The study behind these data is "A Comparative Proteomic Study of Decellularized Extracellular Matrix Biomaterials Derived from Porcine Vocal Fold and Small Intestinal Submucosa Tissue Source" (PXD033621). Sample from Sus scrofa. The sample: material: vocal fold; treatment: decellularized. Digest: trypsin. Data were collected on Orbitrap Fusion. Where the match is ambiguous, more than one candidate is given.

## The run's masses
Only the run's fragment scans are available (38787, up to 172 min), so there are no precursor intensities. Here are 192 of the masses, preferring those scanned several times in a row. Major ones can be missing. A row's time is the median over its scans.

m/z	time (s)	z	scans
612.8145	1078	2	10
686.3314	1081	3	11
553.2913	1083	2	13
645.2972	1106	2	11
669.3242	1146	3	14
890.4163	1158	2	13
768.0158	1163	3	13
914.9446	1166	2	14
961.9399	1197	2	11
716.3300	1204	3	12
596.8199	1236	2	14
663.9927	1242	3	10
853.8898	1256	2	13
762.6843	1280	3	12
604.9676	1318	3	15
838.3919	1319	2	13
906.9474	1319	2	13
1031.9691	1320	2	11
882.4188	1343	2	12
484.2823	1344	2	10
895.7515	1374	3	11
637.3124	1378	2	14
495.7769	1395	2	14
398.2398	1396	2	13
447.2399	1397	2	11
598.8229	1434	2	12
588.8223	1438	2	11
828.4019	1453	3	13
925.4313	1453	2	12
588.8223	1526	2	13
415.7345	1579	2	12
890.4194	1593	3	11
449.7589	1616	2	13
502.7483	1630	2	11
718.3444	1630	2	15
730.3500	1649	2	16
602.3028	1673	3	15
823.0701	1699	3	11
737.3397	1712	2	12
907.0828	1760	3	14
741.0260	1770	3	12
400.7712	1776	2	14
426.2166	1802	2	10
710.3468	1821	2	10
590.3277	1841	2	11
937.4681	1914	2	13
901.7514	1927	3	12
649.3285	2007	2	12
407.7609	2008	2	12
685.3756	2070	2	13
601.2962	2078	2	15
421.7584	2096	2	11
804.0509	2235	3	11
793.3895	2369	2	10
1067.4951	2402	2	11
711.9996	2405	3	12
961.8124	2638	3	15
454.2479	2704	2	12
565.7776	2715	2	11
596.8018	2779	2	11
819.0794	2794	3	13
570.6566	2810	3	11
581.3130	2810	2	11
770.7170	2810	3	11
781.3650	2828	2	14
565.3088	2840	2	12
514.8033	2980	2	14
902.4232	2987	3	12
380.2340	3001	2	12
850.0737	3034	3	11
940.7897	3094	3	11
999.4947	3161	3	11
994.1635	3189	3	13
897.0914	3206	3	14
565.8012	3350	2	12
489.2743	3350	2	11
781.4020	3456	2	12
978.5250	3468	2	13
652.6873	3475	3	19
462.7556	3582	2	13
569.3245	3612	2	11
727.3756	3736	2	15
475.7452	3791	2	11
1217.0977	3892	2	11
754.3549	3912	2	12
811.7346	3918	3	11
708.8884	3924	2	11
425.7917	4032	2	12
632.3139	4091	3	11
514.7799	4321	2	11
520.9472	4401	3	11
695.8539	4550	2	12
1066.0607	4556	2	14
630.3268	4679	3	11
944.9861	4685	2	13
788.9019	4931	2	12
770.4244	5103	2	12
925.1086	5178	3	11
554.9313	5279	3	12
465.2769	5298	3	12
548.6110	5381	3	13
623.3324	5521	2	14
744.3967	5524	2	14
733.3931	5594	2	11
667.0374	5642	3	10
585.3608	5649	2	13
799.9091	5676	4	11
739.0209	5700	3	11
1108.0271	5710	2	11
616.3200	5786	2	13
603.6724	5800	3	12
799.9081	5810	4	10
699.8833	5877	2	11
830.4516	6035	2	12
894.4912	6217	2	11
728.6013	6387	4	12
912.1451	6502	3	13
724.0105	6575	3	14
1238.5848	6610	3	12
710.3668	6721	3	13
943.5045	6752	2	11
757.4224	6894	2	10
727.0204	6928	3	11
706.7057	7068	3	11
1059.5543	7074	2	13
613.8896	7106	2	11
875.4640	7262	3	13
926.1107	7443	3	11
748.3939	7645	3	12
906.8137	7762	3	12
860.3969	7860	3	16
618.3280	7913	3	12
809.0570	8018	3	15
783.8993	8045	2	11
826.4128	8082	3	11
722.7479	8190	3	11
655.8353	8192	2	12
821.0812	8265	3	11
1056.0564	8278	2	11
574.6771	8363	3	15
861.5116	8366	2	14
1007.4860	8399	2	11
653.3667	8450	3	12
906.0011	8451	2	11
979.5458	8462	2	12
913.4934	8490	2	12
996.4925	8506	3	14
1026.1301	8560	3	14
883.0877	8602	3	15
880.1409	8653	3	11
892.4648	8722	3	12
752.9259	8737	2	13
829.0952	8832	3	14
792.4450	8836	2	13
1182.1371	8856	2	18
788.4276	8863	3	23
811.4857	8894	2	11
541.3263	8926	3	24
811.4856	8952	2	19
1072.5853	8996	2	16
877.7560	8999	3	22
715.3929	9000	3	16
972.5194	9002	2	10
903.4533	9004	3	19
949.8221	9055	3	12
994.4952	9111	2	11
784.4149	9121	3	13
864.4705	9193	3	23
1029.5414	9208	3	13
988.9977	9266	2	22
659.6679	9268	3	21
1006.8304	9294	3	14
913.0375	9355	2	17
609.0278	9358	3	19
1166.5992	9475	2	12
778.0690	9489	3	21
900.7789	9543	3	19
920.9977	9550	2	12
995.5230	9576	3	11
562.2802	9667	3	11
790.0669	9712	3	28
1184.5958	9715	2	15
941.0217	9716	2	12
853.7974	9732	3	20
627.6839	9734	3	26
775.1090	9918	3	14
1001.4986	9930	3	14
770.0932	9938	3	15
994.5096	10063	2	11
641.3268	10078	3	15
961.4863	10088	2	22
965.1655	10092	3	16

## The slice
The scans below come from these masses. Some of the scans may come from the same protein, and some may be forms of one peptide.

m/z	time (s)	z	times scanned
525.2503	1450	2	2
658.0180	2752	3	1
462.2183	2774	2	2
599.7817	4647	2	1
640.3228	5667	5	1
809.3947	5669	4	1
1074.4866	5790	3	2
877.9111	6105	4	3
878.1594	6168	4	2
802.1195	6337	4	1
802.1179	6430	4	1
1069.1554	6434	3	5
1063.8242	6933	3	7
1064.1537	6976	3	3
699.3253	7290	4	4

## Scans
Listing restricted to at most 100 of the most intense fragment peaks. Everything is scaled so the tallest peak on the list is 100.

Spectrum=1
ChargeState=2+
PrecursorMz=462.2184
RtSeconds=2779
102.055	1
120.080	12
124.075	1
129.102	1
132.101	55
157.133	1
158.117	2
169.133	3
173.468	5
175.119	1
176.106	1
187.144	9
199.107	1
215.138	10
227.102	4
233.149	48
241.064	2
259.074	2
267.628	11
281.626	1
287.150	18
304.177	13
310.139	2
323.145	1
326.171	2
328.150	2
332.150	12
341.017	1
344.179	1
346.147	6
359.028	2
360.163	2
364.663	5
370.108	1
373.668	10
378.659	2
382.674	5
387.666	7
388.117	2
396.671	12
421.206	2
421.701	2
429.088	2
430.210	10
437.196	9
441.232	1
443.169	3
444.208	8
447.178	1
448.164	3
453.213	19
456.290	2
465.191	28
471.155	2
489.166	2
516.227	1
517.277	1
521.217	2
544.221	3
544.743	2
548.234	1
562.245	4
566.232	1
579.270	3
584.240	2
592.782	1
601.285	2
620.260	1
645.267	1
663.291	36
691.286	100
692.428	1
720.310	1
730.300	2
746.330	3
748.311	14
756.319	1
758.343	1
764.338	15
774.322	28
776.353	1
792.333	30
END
Fragment matches: {"132.101": "y1 +L", "233.149": "y2 +T", "620.260": "y5 +C(cm)PE", "776.353": "y6 +R", "304.177": "b2 +FR", "465.191": "b3 +C(cm)", "562.245": "b4 +P", "281.626": "b4^2", "691.286": "b5 +E", "346.147": "b5^2", "792.333": "b6 +T", "396.671": "b6^2", "215.138": "y2-H2O", "344.179": "y3-H2O", "441.232": "y4-H2O", "758.343": "y6-H2O", "287.150": "b2-NH3", "447.178": "b3-H2O", "448.164": "b3-NH3", "774.322": "b6-H2O", "387.666": "b6-H2O^2", "437.196": "a3", "663.291": "a5", "764.338": "a6", "453.213": "parent-H2O^2", "199.107": "PE-CO internal", "227.102": "PE internal", "259.074": "C(cm)P internal", "310.139": "PET-H2O internal", "328.150": "PET internal", "370.108": "C(cm)PE-H2O internal", "388.117": "C(cm)PE internal", "489.166": "C(cm)PET internal", "544.221": "RC(cm)PE internal", "102.055": "imm(E)", "120.080": "imm(F)"}
Proposed sequence: FRC(cm)PETL
Confidence: 98%
Protein: Actin, alpha skeletal muscle (ACTA1, P68137)

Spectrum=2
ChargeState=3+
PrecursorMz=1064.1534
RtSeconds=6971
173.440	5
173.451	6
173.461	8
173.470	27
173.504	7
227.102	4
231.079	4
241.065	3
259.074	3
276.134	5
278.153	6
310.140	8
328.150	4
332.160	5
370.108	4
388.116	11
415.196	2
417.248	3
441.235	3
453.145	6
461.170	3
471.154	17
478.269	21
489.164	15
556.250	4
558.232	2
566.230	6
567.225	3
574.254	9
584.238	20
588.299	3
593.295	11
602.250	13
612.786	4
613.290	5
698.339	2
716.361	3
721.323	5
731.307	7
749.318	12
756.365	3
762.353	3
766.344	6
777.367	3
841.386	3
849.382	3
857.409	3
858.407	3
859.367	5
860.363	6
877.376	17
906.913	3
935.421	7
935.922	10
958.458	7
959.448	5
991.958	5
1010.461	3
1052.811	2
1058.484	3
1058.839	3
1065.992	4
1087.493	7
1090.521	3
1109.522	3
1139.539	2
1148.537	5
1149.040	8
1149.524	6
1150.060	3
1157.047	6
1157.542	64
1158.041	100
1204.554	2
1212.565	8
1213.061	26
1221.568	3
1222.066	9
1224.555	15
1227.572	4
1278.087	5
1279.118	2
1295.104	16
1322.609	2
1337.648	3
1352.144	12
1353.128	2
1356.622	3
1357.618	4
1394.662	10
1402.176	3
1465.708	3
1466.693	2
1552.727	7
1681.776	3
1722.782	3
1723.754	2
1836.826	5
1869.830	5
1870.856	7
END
Fragment matches: {"278.153": "y2 +MK", "478.269": "y4 +SI", "593.295": "y5 +N(deam)", "756.365": "y6 +Y", "857.409": "y7 +T", "958.458": "y8 +T", "1087.493": "y9 +E", "1224.555": "y10 +H", "612.786": "y10^2", "1337.648": "y11 +I", "1394.662": "y12 +G", "1465.708": "y13 +A", "1552.727": "y14 +S", "1681.776": "y15 +E", "841.386": "y15^2", "906.913": "y16^2 +M", "1869.830": "y17 +G", "935.421": "y17^2", "991.958": "y18^2 +I", "1157.542": "y21^2 +PSF", "1221.568": "y22^2 +Q", "1295.104": "y23^2 +F", "1402.176": "y25^2 +TL", "1466.693": "y26^2 +E", "259.074": "b2 +C(cm)P", "388.116": "b3 +E", "489.164": "b4 +T", "602.250": "b5 +L", "749.318": "b6 +F", "877.376": "b7 +Q", "1148.537": "y21-H2O^2", "1149.040": "y21-NH3^2", "1212.565": "y22-H2O^2", "1213.061": "y22-NH3^2", "241.065": "b2-H2O", "370.108": "b3-H2O", "471.154": "b4-H2O", "584.238": "b5-H2O", "731.307": "b6-H2O", "859.367": "b7-H2O", "231.079": "a2", "461.170": "a4", "574.254": "a5", "721.323": "a6", "849.382": "a7", "1058.484": "parent-NH3^3", "227.102": "PE internal", "276.134": "FQ internal", "310.140": "PET-H2O internal", "328.150": "PET internal", "332.160": "PSF internal", "441.235": "PETL internal", "588.299": "PETLF internal", "716.361": "PETLFQ internal", "613.290": "y10^2 isotope", "860.363": "b7-H2O isotope", "935.922": "y17^2 isotope", "1158.041": "y21^2 isotope", "1222.066": "y22^2 isotope"}
Proposed sequence: C(cm)PETLFQPSFIGMESAGIHETTYN(deam)SIMK
Confidence: 99%
Protein: Actin, alpha skeletal muscle (ACTA1, P68137)

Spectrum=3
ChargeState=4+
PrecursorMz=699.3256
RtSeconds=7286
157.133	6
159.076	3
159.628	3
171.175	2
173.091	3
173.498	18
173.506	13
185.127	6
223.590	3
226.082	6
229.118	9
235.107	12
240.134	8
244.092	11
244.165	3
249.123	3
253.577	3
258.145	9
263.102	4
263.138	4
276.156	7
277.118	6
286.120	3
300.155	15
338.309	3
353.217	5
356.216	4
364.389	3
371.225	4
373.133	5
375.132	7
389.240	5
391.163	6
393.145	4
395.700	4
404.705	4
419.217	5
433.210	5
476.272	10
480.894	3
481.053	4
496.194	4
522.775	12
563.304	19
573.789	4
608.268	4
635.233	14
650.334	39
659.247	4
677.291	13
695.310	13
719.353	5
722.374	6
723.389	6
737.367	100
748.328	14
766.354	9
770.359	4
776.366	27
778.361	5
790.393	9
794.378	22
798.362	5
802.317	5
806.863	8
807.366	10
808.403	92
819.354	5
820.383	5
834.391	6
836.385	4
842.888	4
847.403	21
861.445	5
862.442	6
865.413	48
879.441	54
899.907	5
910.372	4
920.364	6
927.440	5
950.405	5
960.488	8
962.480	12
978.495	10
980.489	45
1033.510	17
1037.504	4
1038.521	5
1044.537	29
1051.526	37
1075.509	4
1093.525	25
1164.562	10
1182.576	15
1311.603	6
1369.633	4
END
Fragment matches: {"276.156": "y2 +EK", "389.240": "y3 +L", "476.272": "y4 +S", "563.304": "y5 +S", "650.334": "y6 +S", "737.367": "y7 +S", "808.403": "y8 +A", "404.705": "y8^2", "879.441": "y9 +A", "980.489": "y10 +T", "1051.526": "y11 +A", "1182.576": "y12 +M", "1311.603": "y13 +E", "258.145": "b2 +EK", "371.225": "b3 +L", "695.310": "b5 +C(cm)Y", "794.378": "b6 +V", "865.413": "b7 +A", "433.210": "b7^2", "978.495": "b8 +L", "1093.525": "b9 +D", "1369.633": "b11 +FE", "806.863": "b13^2 +NE", "719.353": "y7-H2O", "790.393": "y8-H2O", "395.700": "y8-H2O^2", "962.480": "y10-H2O", "1033.510": "y11-H2O", "1164.562": "y12-H2O", "240.134": "b2-H2O", "353.217": "b3-H2O", "677.291": "b5-H2O", "776.366": "b6-H2O", "847.403": "b7-H2O", "960.488": "b8-H2O", "1075.509": "b9-H2O", "157.133": "AL-CO internal", "159.076": "AS internal", "173.091": "AT internal", "185.127": "AL internal", "226.082": "EN-H2O internal", "229.118": "LD internal", "235.107": "DF-CO internal", "244.092": "EN internal", "249.123": "FE-CO internal", "263.102": "DF internal", "263.138": "YV internal", "277.118": "FE internal", "300.155": "ALD internal", "373.133": "ENE internal", "375.132": "NEM internal", "391.163": "FEN internal", "807.366": "b13^2 isotope"}
Proposed sequence: EKLC(cm)YVALDFENEMATAASSSSLEK
Confidence: 99%
Protein: Actin, alpha skeletal muscle (ACTA1, P68137)

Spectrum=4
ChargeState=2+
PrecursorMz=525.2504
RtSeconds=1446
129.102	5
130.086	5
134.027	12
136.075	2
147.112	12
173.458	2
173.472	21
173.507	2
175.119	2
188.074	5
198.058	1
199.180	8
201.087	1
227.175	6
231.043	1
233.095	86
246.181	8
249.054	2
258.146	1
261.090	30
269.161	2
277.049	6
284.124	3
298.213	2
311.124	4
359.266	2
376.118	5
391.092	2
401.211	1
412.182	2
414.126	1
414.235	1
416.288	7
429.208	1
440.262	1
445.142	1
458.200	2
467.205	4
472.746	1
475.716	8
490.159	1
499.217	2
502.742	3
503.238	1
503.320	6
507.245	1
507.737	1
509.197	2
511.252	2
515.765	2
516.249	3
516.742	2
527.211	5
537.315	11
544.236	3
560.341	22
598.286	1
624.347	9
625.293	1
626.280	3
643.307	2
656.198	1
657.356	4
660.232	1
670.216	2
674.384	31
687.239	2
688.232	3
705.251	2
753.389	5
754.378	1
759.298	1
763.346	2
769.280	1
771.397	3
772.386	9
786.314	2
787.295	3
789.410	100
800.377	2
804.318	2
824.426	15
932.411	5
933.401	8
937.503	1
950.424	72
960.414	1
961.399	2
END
Fragment matches: {"147.112": "y1 +K", "246.181": "y2 +V", "359.266": "y3 +L", "416.288": "y4 +G", "503.320": "y5 +S", "560.341": "y6 +G", "674.384": "y7 +N", "789.410": "y8 +D", "950.424": "y9 +C(cm)", "475.716": "y9^2", "261.090": "b2 +VC(cm)", "376.118": "b3 +D", "490.159": "b4 +N", "804.318": "b8", "129.102": "y1-H2O", "130.086": "y1-NH3", "657.356": "y7-NH3", "771.397": "y8-H2O", "772.386": "y8-NH3", "932.411": "y9-H2O", "933.401": "y9-NH3", "467.205": "y9-NH3^2", "786.314": "b8-H2O", "787.295": "b8-NH3", "233.095": "a2", "516.249": "parent-H2O^2", "516.742": "parent-NH3^2", "249.054": "C(cm)D-CO internal", "258.146": "SGL internal", "277.049": "C(cm)D internal", "391.092": "C(cm)DN internal"}
Proposed sequence: VC(cm)DNGSGLVK
Confidence: 99%
Protein: Actin, alpha skeletal muscle (ACTA1, P68137)

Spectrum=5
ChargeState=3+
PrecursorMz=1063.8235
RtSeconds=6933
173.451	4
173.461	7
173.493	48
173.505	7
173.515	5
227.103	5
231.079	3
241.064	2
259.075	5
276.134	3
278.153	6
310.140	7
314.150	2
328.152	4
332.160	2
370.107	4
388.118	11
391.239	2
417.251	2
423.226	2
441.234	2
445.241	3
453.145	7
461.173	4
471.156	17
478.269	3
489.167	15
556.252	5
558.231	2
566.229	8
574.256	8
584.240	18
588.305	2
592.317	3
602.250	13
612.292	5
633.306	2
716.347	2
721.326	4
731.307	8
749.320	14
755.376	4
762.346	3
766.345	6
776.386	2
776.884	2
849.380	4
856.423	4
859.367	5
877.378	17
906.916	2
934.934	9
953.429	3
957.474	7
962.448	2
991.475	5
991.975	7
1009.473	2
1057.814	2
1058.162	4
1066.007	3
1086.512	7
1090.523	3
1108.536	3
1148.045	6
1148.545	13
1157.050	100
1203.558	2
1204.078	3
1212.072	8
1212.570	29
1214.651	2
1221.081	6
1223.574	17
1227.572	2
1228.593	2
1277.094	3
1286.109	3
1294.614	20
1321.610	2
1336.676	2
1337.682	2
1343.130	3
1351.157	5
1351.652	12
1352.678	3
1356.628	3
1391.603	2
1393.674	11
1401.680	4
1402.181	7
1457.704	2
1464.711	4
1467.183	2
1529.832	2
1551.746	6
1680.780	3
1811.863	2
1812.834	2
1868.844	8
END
Compared with scan 2, the neutral mass is about 0.99 Da lighter. Shared peaks include that scan's b2, b3, b4, b5, b6, b7, y2 and y4. Moved by the same mass: scan 2's y5 to 592.317, y6 to 755.376, y7 to 856.423, y8 to 957.474, y9 to 1086.512.
Fragment matches: {"278.153": "y2 +MK", "391.239": "y3 +I", "478.269": "y4 +S", "592.317": "y5 +N", "755.376": "y6 +Y", "856.423": "y7 +T", "957.474": "y8 +T", "1086.512": "y9 +E", "1223.574": "y10 +H", "612.292": "y10^2", "1336.676": "y11 +I", "1393.674": "y12 +G", "1464.711": "y13 +A", "1551.746": "y14 +S", "776.386": "y14^2", "1680.780": "y15 +E", "1868.844": "y17 +GM", "934.934": "y17^2", "991.475": "y18^2 +I", "1108.536": "y20^2 +SF", "1157.050": "y21^2 +P", "1221.081": "y22^2 +Q", "1294.614": "y23^2 +F", "1351.157": "y24^2 +L", "1401.680": "y25^2 +T", "259.075": "b2 +C(cm)P", "388.118": "b3 +E", "489.167": "b4 +T", "602.250": "b5 +L", "749.320": "b6 +F", "877.378": "b7 +Q", "1321.610": "b11", "1148.045": "y21-H2O^2", "1148.545": "y21-NH3^2", "1212.072": "y22-H2O^2", "1212.570": "y22-NH3^2", "1286.109": "y23-NH3^2", "1457.704": "y26-NH3^2", "241.064": "b2-H2O", "370.107": "b3-H2O", "471.156": "b4-H2O", "584.240": "b5-H2O", "731.307": "b6-H2O", "859.367": "b7-H2O", "1391.603": "b25-NH3^2", "231.079": "a2", "461.173": "a4", "574.256": "a5", "721.326": "a6", "849.380": "a7", "1057.814": "parent-H2O^3", "1058.162": "parent-NH3^3", "227.103": "PE internal", "276.134": "FQ internal", "310.140": "PET-H2O internal", "314.150": "PSF-H2O internal", "328.152": "PET internal", "332.160": "PSF internal", "441.234": "PETL internal", "588.305": "PETLF internal", "633.306": "PSFIGM internal", "776.884": "y14^2 isotope", "991.975": "y18^2 isotope", "1337.682": "y11 isotope", "1351.652": "y24^2 isotope", "1402.181": "y25^2 isotope"}
Proposed sequence: C(cm)PETLFQPSFIGMESAGIHETTYNSIMK
Confidence: 99%
Protein: Actin, alpha skeletal muscle (ACTA1, P68137)

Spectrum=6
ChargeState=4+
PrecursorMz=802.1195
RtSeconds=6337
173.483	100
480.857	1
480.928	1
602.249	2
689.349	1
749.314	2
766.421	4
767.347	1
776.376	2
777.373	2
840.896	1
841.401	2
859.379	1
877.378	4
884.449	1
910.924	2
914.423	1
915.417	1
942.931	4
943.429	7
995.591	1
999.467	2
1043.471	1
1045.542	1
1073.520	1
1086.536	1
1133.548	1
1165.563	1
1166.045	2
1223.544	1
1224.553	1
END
Relative to scan 5, this peptide measures about 16.00 Da heavier. Recurring here: that scan's b5, b6, b7 and y14^2. Moved by the same mass, divided by the ion's charge: that scan's y17^2 to 942.931, y18^2 to 999.467.
Fragment matches: {"776.376": "y14^2", "840.896": "y15^2 +E", "914.423": "y16^2 +M(ox)", "942.931": "y17^2 +G", "999.467": "y18^2 +I", "602.249": "b5", "749.314": "b6 +F", "877.378": "b7 +Q", "910.924": "y17-CH4SO^2", "841.401": "y15^2 isotope", "943.429": "y17^2 isotope"}
Proposed sequence: C(cm)PETLFQPSFIGM(ox)ESAGIHETTYNSIMK
Confidence: 85%
Protein: Actin, alpha skeletal muscle (ACTA1, P68137)

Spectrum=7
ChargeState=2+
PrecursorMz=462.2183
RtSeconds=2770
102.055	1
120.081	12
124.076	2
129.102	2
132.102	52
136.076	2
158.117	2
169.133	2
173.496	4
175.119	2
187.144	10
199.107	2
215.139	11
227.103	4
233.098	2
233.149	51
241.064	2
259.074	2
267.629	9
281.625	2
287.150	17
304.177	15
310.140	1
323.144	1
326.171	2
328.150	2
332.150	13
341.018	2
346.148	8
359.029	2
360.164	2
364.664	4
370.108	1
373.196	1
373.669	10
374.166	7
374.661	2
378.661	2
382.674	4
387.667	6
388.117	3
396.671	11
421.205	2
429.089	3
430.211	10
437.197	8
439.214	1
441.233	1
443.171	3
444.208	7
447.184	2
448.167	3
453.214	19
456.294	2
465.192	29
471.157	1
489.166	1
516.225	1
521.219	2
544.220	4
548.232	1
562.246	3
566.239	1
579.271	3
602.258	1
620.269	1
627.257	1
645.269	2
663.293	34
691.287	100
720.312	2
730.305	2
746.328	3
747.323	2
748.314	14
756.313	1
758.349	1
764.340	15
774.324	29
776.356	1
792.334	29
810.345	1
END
The same precursor as scan 1 and at about the same time. Recurring here: scan 1's b4^2, b5, b5^2, b6, b6^2, y1, y2 and y6.
Fragment matches: {"132.102": "y1 +L", "233.149": "y2 +T", "776.356": "y6", "304.177": "b2 +FR", "465.192": "b3 +C(cm)", "562.246": "b4 +P", "281.625": "b4^2", "691.287": "b5 +E", "346.148": "b5^2", "792.334": "b6 +T", "396.671": "b6^2", "215.139": "y2-H2O", "441.233": "y4-H2O", "758.349": "y6-H2O", "287.150": "b2-NH3", "447.184": "b3-H2O", "448.167": "b3-NH3", "774.324": "b6-H2O", "387.667": "b6-H2O^2", "437.197": "a3", "663.293": "a5", "764.340": "a6", "453.214": "parent-H2O^2", "199.107": "PE-CO internal", "227.103": "PE internal", "259.074": "C(cm)P internal", "310.140": "PET-H2O internal", "328.150": "PET internal", "370.108": "C(cm)PE-H2O internal", "388.117": "C(cm)PE internal", "489.166": "C(cm)PET internal", "544.220": "RC(cm)PE internal", "102.055": "imm(E)", "120.081": "imm(F)"}
Proposed sequence: FRC(cm)PETL
Confidence: 98%
Protein: Actin, alpha skeletal muscle (ACTA1, P68137)

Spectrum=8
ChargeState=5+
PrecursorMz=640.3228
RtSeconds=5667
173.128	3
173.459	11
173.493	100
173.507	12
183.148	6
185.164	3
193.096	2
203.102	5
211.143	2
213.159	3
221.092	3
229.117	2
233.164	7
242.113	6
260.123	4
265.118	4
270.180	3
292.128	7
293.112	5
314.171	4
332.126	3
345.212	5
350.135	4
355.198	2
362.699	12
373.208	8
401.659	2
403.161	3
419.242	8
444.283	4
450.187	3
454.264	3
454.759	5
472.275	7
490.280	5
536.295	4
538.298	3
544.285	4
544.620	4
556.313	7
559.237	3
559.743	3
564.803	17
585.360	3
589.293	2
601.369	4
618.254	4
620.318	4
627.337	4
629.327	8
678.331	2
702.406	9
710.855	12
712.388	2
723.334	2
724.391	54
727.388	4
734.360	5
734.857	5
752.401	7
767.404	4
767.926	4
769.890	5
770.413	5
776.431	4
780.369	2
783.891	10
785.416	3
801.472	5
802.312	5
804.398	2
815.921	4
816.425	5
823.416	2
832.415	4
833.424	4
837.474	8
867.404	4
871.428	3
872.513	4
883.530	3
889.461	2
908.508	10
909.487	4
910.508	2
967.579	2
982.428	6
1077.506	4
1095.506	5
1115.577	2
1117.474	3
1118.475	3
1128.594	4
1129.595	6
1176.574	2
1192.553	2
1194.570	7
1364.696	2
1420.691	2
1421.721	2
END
Fragment matches: {"419.242": "y3 +IMR", "490.280": "y4 +A", "627.337": "y5 +H", "314.171": "y5^2", "724.391": "y6 +P", "362.699": "y6^2", "837.474": "y7 +L", "908.508": "y8 +A", "454.759": "y8^2", "536.295": "y9^2 +Y", "1128.594": "y10 +G", "564.803": "y10^2", "629.327": "y11^2 +E", "1420.691": "y12 +Y", "710.855": "y12^2", "767.404": "y13^2 +I", "815.921": "y14^2 +P", "544.285": "y14^3", "871.428": "y24^3", "203.102": "b2 +TT", "260.123": "b3 +G", "373.208": "b4 +I", "472.275": "b5 +V", "585.360": "b6 +L", "734.360": "b15^2", "783.891": "b16^2 +V", "832.415": "b17^2 +P", "620.318": "y11-H2O^2", "242.113": "b3-H2O", "355.198": "b4-H2O", "454.264": "b5-H2O", "823.416": "b17-H2O^2", "345.212": "a4", "444.283": "a5", "270.180": "GIV internal", "292.128": "GYA internal", "332.126": "YEG-H2O internal", "350.135": "YEG internal", "723.334": "PIYEGY internal", "544.620": "y14^3 isotope", "734.857": "b15^2 isotope", "816.425": "y14^2 isotope", "1129.595": "y10 isotope"}
Proposed sequence: TTGIVLDSGDGVTHNVPIYEGYALPHAIMR via the M+1 peak
Confidence: 40%
Lower-ranked matches: TTGIVLDSGDGVTHN(deam)VPIYEGYALPHAIMR, probability 30%
Protein: Actin, alpha skeletal muscle (ACTA1, P68137), if the peptide is right

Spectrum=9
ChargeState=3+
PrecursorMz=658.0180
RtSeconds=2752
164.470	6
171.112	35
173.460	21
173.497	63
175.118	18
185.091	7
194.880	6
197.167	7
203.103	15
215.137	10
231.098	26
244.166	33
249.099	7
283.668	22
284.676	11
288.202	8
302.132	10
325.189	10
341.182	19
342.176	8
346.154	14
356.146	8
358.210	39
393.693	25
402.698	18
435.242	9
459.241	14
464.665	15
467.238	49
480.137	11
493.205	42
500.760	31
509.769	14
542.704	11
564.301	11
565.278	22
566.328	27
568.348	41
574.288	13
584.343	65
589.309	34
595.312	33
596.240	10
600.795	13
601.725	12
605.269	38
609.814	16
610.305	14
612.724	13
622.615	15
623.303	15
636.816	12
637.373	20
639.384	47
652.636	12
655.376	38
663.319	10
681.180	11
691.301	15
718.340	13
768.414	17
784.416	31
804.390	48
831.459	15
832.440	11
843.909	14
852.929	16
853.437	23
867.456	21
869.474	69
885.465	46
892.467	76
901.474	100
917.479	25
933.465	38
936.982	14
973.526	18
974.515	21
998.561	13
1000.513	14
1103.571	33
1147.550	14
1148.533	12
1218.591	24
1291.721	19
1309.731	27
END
Fragment matches: {"244.166": "y2 +PK", "358.210": "y3 +N", "568.348": "y5 +PL", "284.676": "y5^2", "639.384": "y6 +A", "768.414": "y7 +E", "869.474": "y8 +T", "435.242": "y8^2", "1309.731": "y12", "655.376": "y12^2", "852.929": "y15^2 +EEH", "901.474": "y16^2 +P", "936.982": "y17^2 +A", "171.112": "b2 +VA", "663.319": "b6", "1103.571": "b10", "341.182": "y3-NH3", "1291.721": "y12-H2O", "892.467": "y16-H2O^2", "302.132": "TEA internal", "325.189": "PLN internal", "356.146": "PEE internal", "493.205": "PEEH internal", "853.437": "y15^2 isotope"}
Proposed sequence: VAPEEHP(ox)TLLTEAPLNPK
Confidence: 35%
Lower-ranked matches: VAPEEHPTLLTEAP(ox)LNPK, probability 20%
Protein: Actin, alpha skeletal muscle (ACTA1, P68137), if the peptide is right

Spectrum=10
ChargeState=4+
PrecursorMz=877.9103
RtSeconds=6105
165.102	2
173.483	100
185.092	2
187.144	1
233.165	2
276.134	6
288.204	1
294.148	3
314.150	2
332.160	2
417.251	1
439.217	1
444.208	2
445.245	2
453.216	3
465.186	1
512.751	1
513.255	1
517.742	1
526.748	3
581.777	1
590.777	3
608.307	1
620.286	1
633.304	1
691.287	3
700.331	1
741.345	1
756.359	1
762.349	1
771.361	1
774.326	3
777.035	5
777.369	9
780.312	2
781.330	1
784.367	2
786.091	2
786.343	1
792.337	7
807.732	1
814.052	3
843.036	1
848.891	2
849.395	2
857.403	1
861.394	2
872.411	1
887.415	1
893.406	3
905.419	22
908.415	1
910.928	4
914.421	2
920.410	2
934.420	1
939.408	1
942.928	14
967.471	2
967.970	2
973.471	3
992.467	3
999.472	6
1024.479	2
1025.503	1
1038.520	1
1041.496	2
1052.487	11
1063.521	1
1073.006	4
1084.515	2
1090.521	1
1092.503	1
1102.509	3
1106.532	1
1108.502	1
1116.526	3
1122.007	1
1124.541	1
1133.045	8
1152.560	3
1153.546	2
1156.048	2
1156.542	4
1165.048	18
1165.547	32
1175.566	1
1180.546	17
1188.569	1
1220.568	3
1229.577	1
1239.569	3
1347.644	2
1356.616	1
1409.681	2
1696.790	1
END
Against scan 6, this peptide measures about 303.16 Da heavier. Recurring here: scan 6's y16^2, y17^2 and y18^2. Shifted by that mass: scan 6's b5 to 905.419 (b7 here), b6 to 1052.487 (b8 here), b7 to 1180.546 (b9 here).
Fragment matches: {"294.148": "y2 +M(ox)K", "608.307": "y5 +NSI", "771.361": "y6 +Y", "872.411": "y7 +T", "973.471": "y8 +T", "1102.509": "y9 +E", "1239.569": "y10 +H", "620.286": "y10^2", "1409.681": "y12 +GI", "784.367": "y14^2 +SA", "1696.790": "y15 +E", "848.891": "y15^2", "914.421": "y16^2 +M", "942.928": "y17^2 +G", "999.472": "y18^2 +I", "1073.006": "y19^2 +F", "1116.526": "y20^2 +S", "1165.048": "y21^2 +P", "777.035": "y21^3", "465.186": "b3 +FRC(cm)", "691.287": "b5 +PE", "792.337": "b6 +T", "905.419": "b7 +L", "453.216": "b7^2", "1052.487": "b8 +F", "526.748": "b8^2", "1180.546": "b9 +Q", "590.777": "b9^2", "756.359": "b12^2 +PSF", "1175.566": "y10-CH4SO", "910.928": "y17-CH4SO^2", "934.420": "y17-NH3^2", "967.471": "y18-CH4SO^2", "1084.515": "y20-CH4SO^2", "1133.045": "y21-CH4SO^2", "1156.048": "y21-H2O^2", "1156.542": "y21-NH3^2", "1220.568": "y22-NH3^2", "774.326": "b6-H2O", "887.415": "b7-H2O", "444.208": "b7-H2O^2", "517.742": "b8-H2O^2", "581.777": "b9-H2O^2", "185.092": "PS internal", "276.134": "FQ internal", "314.150": "PSF-H2O internal", "332.160": "PSF internal", "445.245": "PSFI internal", "633.304": "PSFIGM internal", "777.369": "y21^3 isotope", "849.395": "y15^2 isotope", "967.970": "y18-CH4SO^2 isotope", "1165.547": "y21^2 isotope"}
Proposed sequence: FRC(cm)PETLFQPSFIGMESAGIHETTYNSIM(ox)K
Confidence: 99%
Protein: Actin, alpha skeletal muscle (ACTA1, P68137)

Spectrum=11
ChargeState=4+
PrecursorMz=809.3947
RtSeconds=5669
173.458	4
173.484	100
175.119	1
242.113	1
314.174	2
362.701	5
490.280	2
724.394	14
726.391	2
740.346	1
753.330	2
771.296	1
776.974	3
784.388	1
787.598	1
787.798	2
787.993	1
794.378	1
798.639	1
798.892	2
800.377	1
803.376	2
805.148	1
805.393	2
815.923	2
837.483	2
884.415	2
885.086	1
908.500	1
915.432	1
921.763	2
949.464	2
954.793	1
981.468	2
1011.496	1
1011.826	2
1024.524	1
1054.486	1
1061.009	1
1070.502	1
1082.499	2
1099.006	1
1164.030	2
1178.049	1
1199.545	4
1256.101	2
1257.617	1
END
Fragment matches: {"175.119": "y1 +R", "490.280": "y4 +AIM", "314.174": "y5^2 +H", "724.394": "y6 +P", "362.701": "y6^2", "837.483": "y7 +L", "908.500": "y8 +A", "815.923": "y14^2", "921.763": "y25^3", "954.793": "y26^3 +V", "1011.496": "y28^3 +GI", "753.330": "b15^2", "1082.499": "b21^2", "1164.030": "b22^2 +Y", "1199.545": "b23^2 +A", "1256.101": "b24^2 +L", "242.113": "b3-H2O", "805.148": "parent-NH3^4", "805.393": "parent-NH3^4 isotope", "1011.826": "y28^3 isotope"}
Proposed sequence: TTGIVLDSGDGVTHNVPIYEGYALPHAIMR, carrying a calcium ion in place of two protons (+37.947 Da) at an undetermined site
Confidence: 40%
Protein: Actin, alpha skeletal muscle (ACTA1, P68137), if the peptide is right

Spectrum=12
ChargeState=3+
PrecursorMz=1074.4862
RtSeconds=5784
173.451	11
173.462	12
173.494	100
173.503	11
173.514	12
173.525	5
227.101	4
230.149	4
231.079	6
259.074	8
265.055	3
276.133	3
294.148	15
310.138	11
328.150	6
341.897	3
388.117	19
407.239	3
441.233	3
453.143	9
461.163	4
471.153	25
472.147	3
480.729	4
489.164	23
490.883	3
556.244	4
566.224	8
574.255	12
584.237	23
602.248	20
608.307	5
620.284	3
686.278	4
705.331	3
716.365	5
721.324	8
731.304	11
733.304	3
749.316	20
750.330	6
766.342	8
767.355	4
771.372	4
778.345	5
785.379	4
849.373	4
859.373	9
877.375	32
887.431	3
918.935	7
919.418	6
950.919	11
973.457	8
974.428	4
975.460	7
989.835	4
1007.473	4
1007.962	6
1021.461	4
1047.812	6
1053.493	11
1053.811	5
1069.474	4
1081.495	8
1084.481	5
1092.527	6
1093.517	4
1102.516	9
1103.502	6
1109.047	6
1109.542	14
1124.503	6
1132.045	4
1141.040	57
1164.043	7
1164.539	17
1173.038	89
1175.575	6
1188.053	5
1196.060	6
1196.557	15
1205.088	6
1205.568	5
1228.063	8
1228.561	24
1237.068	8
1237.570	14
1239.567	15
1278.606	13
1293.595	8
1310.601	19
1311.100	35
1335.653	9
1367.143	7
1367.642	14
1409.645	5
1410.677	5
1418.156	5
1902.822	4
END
Compared with scan 6, this peptide measures about 15.99 Da heavier. Recurring here: scan 6's b5, b6 and b7. Shifted by that mass, divided by the ion's charge: that scan's y17^2 to 950.919, y18^2 to 1007.473.
Fragment matches: {"294.148": "y2 +M(ox)K", "608.307": "y5 +NSI", "771.372": "y6 +Y", "973.457": "y8 +TT", "1102.516": "y9 +E", "1239.567": "y10 +H", "620.284": "y10^2", "705.331": "y12^2 +GI", "950.919": "y17^2", "1007.473": "y18^2 +I", "1124.503": "y20^2 +SF", "1173.038": "y21^2 +P", "1237.068": "y22^2 +Q", "1310.601": "y23^2 +F", "1367.143": "y24^2 +L", "259.074": "b2 +C(cm)P", "388.117": "b3 +E", "489.164": "b4 +T", "602.248": "b5 +L", "749.316": "b6 +F", "877.375": "b7 +Q", "974.428": "b8 +P", "230.149": "y2-CH4SO", "1084.481": "y9-H2O", "975.460": "y18-CH4SO^2", "1141.040": "y21-CH4SO^2", "1164.043": "y21-H2O^2", "1164.539": "y21-NH3^2", "1228.063": "y22-H2O^2", "1228.561": "y22-NH3^2", "1278.606": "y23-CH4SO^2", "471.153": "b4-H2O", "584.237": "b5-H2O", "731.304": "b6-H2O", "859.373": "b7-H2O", "231.079": "a2", "574.255": "a5", "721.324": "a6", "849.373": "a7", "227.101": "PE internal", "276.133": "FQ internal", "310.138": "PET-H2O internal", "328.150": "PET internal", "441.233": "PETL internal", "1237.570": "y22^2 isotope", "1311.100": "y23^2 isotope", "1367.642": "y24^2 isotope"}
Proposed sequence: C(cm)PETLFQPSFIGM(ox)ESAGIHETTYNSIM(ox)K
Confidence: 99%
Protein: Actin, alpha skeletal muscle (ACTA1, P68137)

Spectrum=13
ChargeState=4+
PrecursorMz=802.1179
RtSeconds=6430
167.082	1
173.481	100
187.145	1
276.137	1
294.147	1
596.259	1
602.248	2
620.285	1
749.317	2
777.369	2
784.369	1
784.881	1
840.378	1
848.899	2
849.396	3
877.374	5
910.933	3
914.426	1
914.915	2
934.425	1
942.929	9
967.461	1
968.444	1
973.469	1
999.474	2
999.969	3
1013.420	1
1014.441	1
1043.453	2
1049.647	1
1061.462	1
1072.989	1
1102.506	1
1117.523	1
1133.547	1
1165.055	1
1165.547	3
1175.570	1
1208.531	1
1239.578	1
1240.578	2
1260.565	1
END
Same precursor as scan 6, but 2 min later. A modification may sit on another residue here, which would move the fragments between the two sites. Recurring here: that scan's b5, b6, b7, y16^2, y17^2 and y18^2.
Fragment matches: {"294.147": "y2 +M(ox)K", "973.469": "y8", "1102.506": "y9 +E", "1239.578": "y10 +H", "620.285": "y10^2", "784.369": "y14^2", "848.899": "y15^2 +E", "914.426": "y16^2 +M", "942.929": "y17^2 +G", "999.474": "y18^2 +I", "1072.989": "y19^2 +F", "1165.055": "y21^2 +PS", "602.248": "b5", "749.317": "b6 +F", "877.374": "b7 +Q", "1061.462": "b9 +PS", "1208.531": "b10 +F", "276.137": "y2-H2O", "1175.570": "y10-CH4SO", "840.378": "y15-NH3^2", "910.933": "y17-CH4SO^2", "934.425": "y17-NH3^2", "1043.453": "b9-H2O", "849.396": "y15^2 isotope", "999.969": "y18^2 isotope", "1165.547": "y21^2 isotope", "1240.578": "y10 isotope"}
Proposed sequence: C(cm)PETLFQPSFIGMESAGIHETTYNSIM(ox)K
Confidence: 90%
Protein: Actin, alpha skeletal muscle (ACTA1, P68137)

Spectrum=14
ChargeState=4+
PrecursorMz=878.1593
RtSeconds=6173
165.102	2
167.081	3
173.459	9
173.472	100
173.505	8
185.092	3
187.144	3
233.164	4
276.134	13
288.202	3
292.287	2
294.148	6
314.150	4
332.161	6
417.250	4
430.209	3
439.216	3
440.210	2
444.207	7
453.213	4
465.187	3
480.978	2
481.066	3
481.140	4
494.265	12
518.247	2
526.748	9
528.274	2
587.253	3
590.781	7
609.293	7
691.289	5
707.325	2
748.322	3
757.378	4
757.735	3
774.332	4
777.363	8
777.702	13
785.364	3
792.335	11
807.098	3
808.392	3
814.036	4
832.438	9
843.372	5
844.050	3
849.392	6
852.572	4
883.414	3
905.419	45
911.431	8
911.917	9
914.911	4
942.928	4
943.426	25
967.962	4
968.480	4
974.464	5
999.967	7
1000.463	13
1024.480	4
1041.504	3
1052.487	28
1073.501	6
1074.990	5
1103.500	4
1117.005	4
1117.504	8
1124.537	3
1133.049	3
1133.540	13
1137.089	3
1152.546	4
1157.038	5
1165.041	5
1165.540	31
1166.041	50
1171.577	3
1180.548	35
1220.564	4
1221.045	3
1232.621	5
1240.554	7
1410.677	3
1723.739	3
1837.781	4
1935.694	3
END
Against scan 10, this peptide measures about 1.00 Da heavier. The peaks in common include scan 10's b6, b7, b7^2, b8, b8^2, b9, b9^2 and y2. Shifted by that mass: scan 10's y5 to 609.293, y8 to 974.464, y9 to 1103.500, y10 to 1240.554, y12 to 1410.677.
Fragment matches: {"294.148": "y2 +M(ox)K", "494.265": "y4 +SI", "609.293": "y5 +N(deam)", "974.464": "y8 +TTY", "1103.500": "y9 +E", "1240.554": "y10 +H", "1410.677": "y12 +GI", "849.392": "y15^2 +ESA", "914.911": "y16^2 +M", "943.426": "y17^2 +G", "999.967": "y18^2 +I", "1073.501": "y19^2 +F", "1117.005": "y20^2 +S", "1165.540": "y21^2 +P", "777.363": "y21^3", "465.187": "b3 +FRC(cm)", "691.289": "b5 +PE", "792.335": "b6 +T", "905.419": "b7 +L", "453.213": "b7^2", "1052.487": "b8 +F", "526.748": "b8^2", "1180.548": "b9 +Q", "590.781": "b9^2", "967.962": "y18-CH4SO^2", "1041.504": "y19-CH4SO^2", "1133.540": "y21-CH4SO^2", "1157.038": "y21-NH3^2", "1220.564": "y22-H2O^2", "1221.045": "y22-NH3^2", "774.332": "b6-H2O", "444.207": "b7-H2O^2", "1152.546": "a9", "167.081": "PS-H2O internal", "185.092": "PS internal", "276.134": "FQ internal", "314.150": "PSF-H2O internal", "332.161": "PSF internal", "777.702": "y21^3 isotope", "1000.463": "y18^2 isotope", "1117.504": "y20^2 isotope", "1166.041": "y21^2 isotope"}
Proposed sequence: FRC(cm)PETLFQPSFIGMESAGIHETTYN(deam)SIM(ox)K
Confidence: 99%
Protein: Actin, alpha skeletal muscle (ACTA1, P68137)

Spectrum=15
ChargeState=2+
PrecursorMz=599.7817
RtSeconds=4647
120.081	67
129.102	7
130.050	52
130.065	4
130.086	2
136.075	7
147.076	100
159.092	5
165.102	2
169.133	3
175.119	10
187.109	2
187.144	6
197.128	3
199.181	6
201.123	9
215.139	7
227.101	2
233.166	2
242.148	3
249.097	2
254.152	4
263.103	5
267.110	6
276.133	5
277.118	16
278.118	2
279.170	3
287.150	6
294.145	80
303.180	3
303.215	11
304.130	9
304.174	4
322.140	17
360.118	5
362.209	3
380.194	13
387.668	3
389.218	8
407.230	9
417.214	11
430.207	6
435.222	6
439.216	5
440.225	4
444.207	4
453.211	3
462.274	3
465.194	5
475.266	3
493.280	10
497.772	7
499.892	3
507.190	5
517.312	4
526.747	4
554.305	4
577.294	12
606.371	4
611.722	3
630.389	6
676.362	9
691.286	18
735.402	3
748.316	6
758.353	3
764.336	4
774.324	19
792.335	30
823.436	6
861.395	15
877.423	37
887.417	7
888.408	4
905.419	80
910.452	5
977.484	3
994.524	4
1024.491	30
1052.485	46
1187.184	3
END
Compared with scan 1, the neutral mass is about 275.13 Da heavier. The peaks in common include scan 1's b2, b3, b5 and b6. Shifted by that mass: that scan's y1 to 407.230 (y3 here).
Fragment matches: {"147.076": "y1 +Q", "294.145": "y2 +F", "407.230": "y3 +L", "304.174": "b2 +FR", "465.194": "b3 +C(cm)", "691.286": "b5 +PE", "792.335": "b6 +T", "905.419": "b7 +L", "453.211": "b7^2", "1052.485": "b8 +F", "526.747": "b8^2", "130.050": "y1-NH3", "276.133": "y2-H2O", "277.118": "y2-NH3", "389.218": "y3-H2O", "287.150": "b2-NH3", "774.324": "b6-H2O", "387.668": "b6-H2O^2", "444.207": "b7-H2O^2", "764.336": "a6", "877.423": "a7", "1024.491": "a8", "187.144": "TL-CO internal", "197.128": "TL-H2O internal", "215.139": "TL internal", "227.101": "PE internal", "362.209": "TLF internal", "120.081": "imm(F)"}
Proposed sequence: FRC(cm)PETLFQ
Confidence: 99%
Protein: Actin, alpha skeletal muscle (ACTA1, P68137)

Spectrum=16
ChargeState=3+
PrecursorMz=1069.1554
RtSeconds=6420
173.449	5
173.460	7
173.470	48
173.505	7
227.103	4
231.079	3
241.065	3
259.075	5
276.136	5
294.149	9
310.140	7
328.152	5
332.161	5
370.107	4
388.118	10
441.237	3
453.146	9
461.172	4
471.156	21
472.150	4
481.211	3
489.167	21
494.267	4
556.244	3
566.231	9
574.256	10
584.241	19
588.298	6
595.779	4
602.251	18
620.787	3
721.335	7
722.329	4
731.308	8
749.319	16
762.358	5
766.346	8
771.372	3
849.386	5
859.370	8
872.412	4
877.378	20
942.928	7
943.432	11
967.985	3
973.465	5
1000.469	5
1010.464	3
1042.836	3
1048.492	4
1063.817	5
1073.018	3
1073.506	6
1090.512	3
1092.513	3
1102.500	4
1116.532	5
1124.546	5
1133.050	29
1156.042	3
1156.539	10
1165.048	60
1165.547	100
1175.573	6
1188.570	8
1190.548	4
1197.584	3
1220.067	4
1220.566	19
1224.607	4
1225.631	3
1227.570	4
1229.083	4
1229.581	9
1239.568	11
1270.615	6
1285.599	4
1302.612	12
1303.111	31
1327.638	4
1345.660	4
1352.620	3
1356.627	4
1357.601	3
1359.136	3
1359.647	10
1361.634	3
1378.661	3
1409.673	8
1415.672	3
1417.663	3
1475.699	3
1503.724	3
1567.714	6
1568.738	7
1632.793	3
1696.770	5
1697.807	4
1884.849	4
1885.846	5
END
The same neutral mass as scan 13, at another charge and at about the same time. The peaks in common include scan 13's b6, b7, y2, y8, y9, y10, y17^2 and y21^2.
Fragment matches: {"294.149": "y2 +M(ox)K", "494.267": "y4 +SI", "771.372": "y6 +YN", "872.412": "y7 +T", "973.465": "y8 +T", "1102.500": "y9 +E", "1239.568": "y10 +H", "1409.673": "y12 +GI", "1696.770": "y15 +ESA", "1884.849": "y17 +GM", "942.928": "y17^2", "1073.018": "y19^2 +FI", "1116.532": "y20^2 +S", "1165.048": "y21^2 +P", "1229.083": "y22^2 +Q", "1302.612": "y23^2 +F", "1359.136": "y24^2 +L", "259.075": "b2 +C(cm)P", "388.118": "b3 +E", "489.167": "b4 +T", "602.251": "b5 +L", "749.319": "b6 +F", "877.378": "b7 +Q", "276.136": "y2-H2O", "1175.573": "y10-CH4SO", "1632.793": "y15-CH4SO", "1133.050": "y21-CH4SO^2", "1156.042": "y21-H2O^2", "1156.539": "y21-NH3^2", "1220.067": "y22-H2O^2", "1220.566": "y22-NH3^2", "1270.615": "y23-CH4SO^2", "241.065": "b2-H2O", "370.107": "b3-H2O", "471.156": "b4-H2O", "584.241": "b5-H2O", "731.308": "b6-H2O", "859.370": "b7-H2O", "231.079": "a2", "461.172": "a4", "574.256": "a5", "849.386": "a7", "227.103": "PE internal", "310.140": "PET-H2O internal", "328.152": "PET internal", "332.161": "PSF internal", "441.237": "PETL internal", "943.432": "y17^2 isotope", "1165.547": "y21^2 isotope", "1229.581": "y22^2 isotope", "1303.111": "y23^2 isotope", "1885.846": "y17 isotope"}
Proposed sequence: C(cm)PETLFQPSFIGMESAGIHETTYNSIM(ox)K
Confidence: 99%
Protein: Actin, alpha skeletal muscle (ACTA1, P68137)

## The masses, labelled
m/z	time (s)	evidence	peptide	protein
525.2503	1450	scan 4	VC(cm)DNGSGLVK	ACTA1
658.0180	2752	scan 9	VAPEEHP(ox)TLLTEAPLNPK (only a guess)	ACTA1, if the peptide is right
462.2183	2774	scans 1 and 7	FRC(cm)PETL	ACTA1
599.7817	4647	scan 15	FRC(cm)PETLFQ	ACTA1
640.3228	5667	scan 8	TTGIVLDSGDGVTHNVPIYEGYALPHAIMR via the M+1 peak (only a guess)	ACTA1, if the peptide is right
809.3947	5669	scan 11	TTGIVLDSGDGVTHNVPIYEGYALPHAIMR, carrying a calcium ion in place of two protons (+37.947 Da) at an undetermined site (only a guess)	ACTA1, if the peptide is right
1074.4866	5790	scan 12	C(cm)PETLFQPSFIGM(ox)ESAGIHETTYNSIM(ox)K	ACTA1
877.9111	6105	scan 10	FRC(cm)PETLFQPSFIGMESAGIHETTYNSIM(ox)K	ACTA1
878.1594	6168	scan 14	FRC(cm)PETLFQPSFIGMESAGIHETTYN(deam)SIM(ox)K	ACTA1
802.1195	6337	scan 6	C(cm)PETLFQPSFIGM(ox)ESAGIHETTYNSIMK	ACTA1
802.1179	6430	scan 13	C(cm)PETLFQPSFIGMESAGIHETTYNSIM(ox)K	ACTA1
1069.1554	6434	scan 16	C(cm)PETLFQPSFIGMESAGIHETTYNSIM(ox)K	ACTA1
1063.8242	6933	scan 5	C(cm)PETLFQPSFIGMESAGIHETTYNSIMK	ACTA1
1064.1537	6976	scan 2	C(cm)PETLFQPSFIGMESAGIHETTYN(deam)SIMK	ACTA1
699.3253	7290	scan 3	EKLC(cm)YVALDFENEMATAASSSSLEK	ACTA1

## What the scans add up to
- Scans 1, 2, 3, 4, 5, 6, 7, 10, 12, 13, 14, 15 and 16: 6 peptides of Actin, alpha skeletal muscle (ACTA1, P68137). These scans cover residues 11-20, 216-240 and 257-286 of its 377 residues. Scans 8, 9 and 11 may belong here too.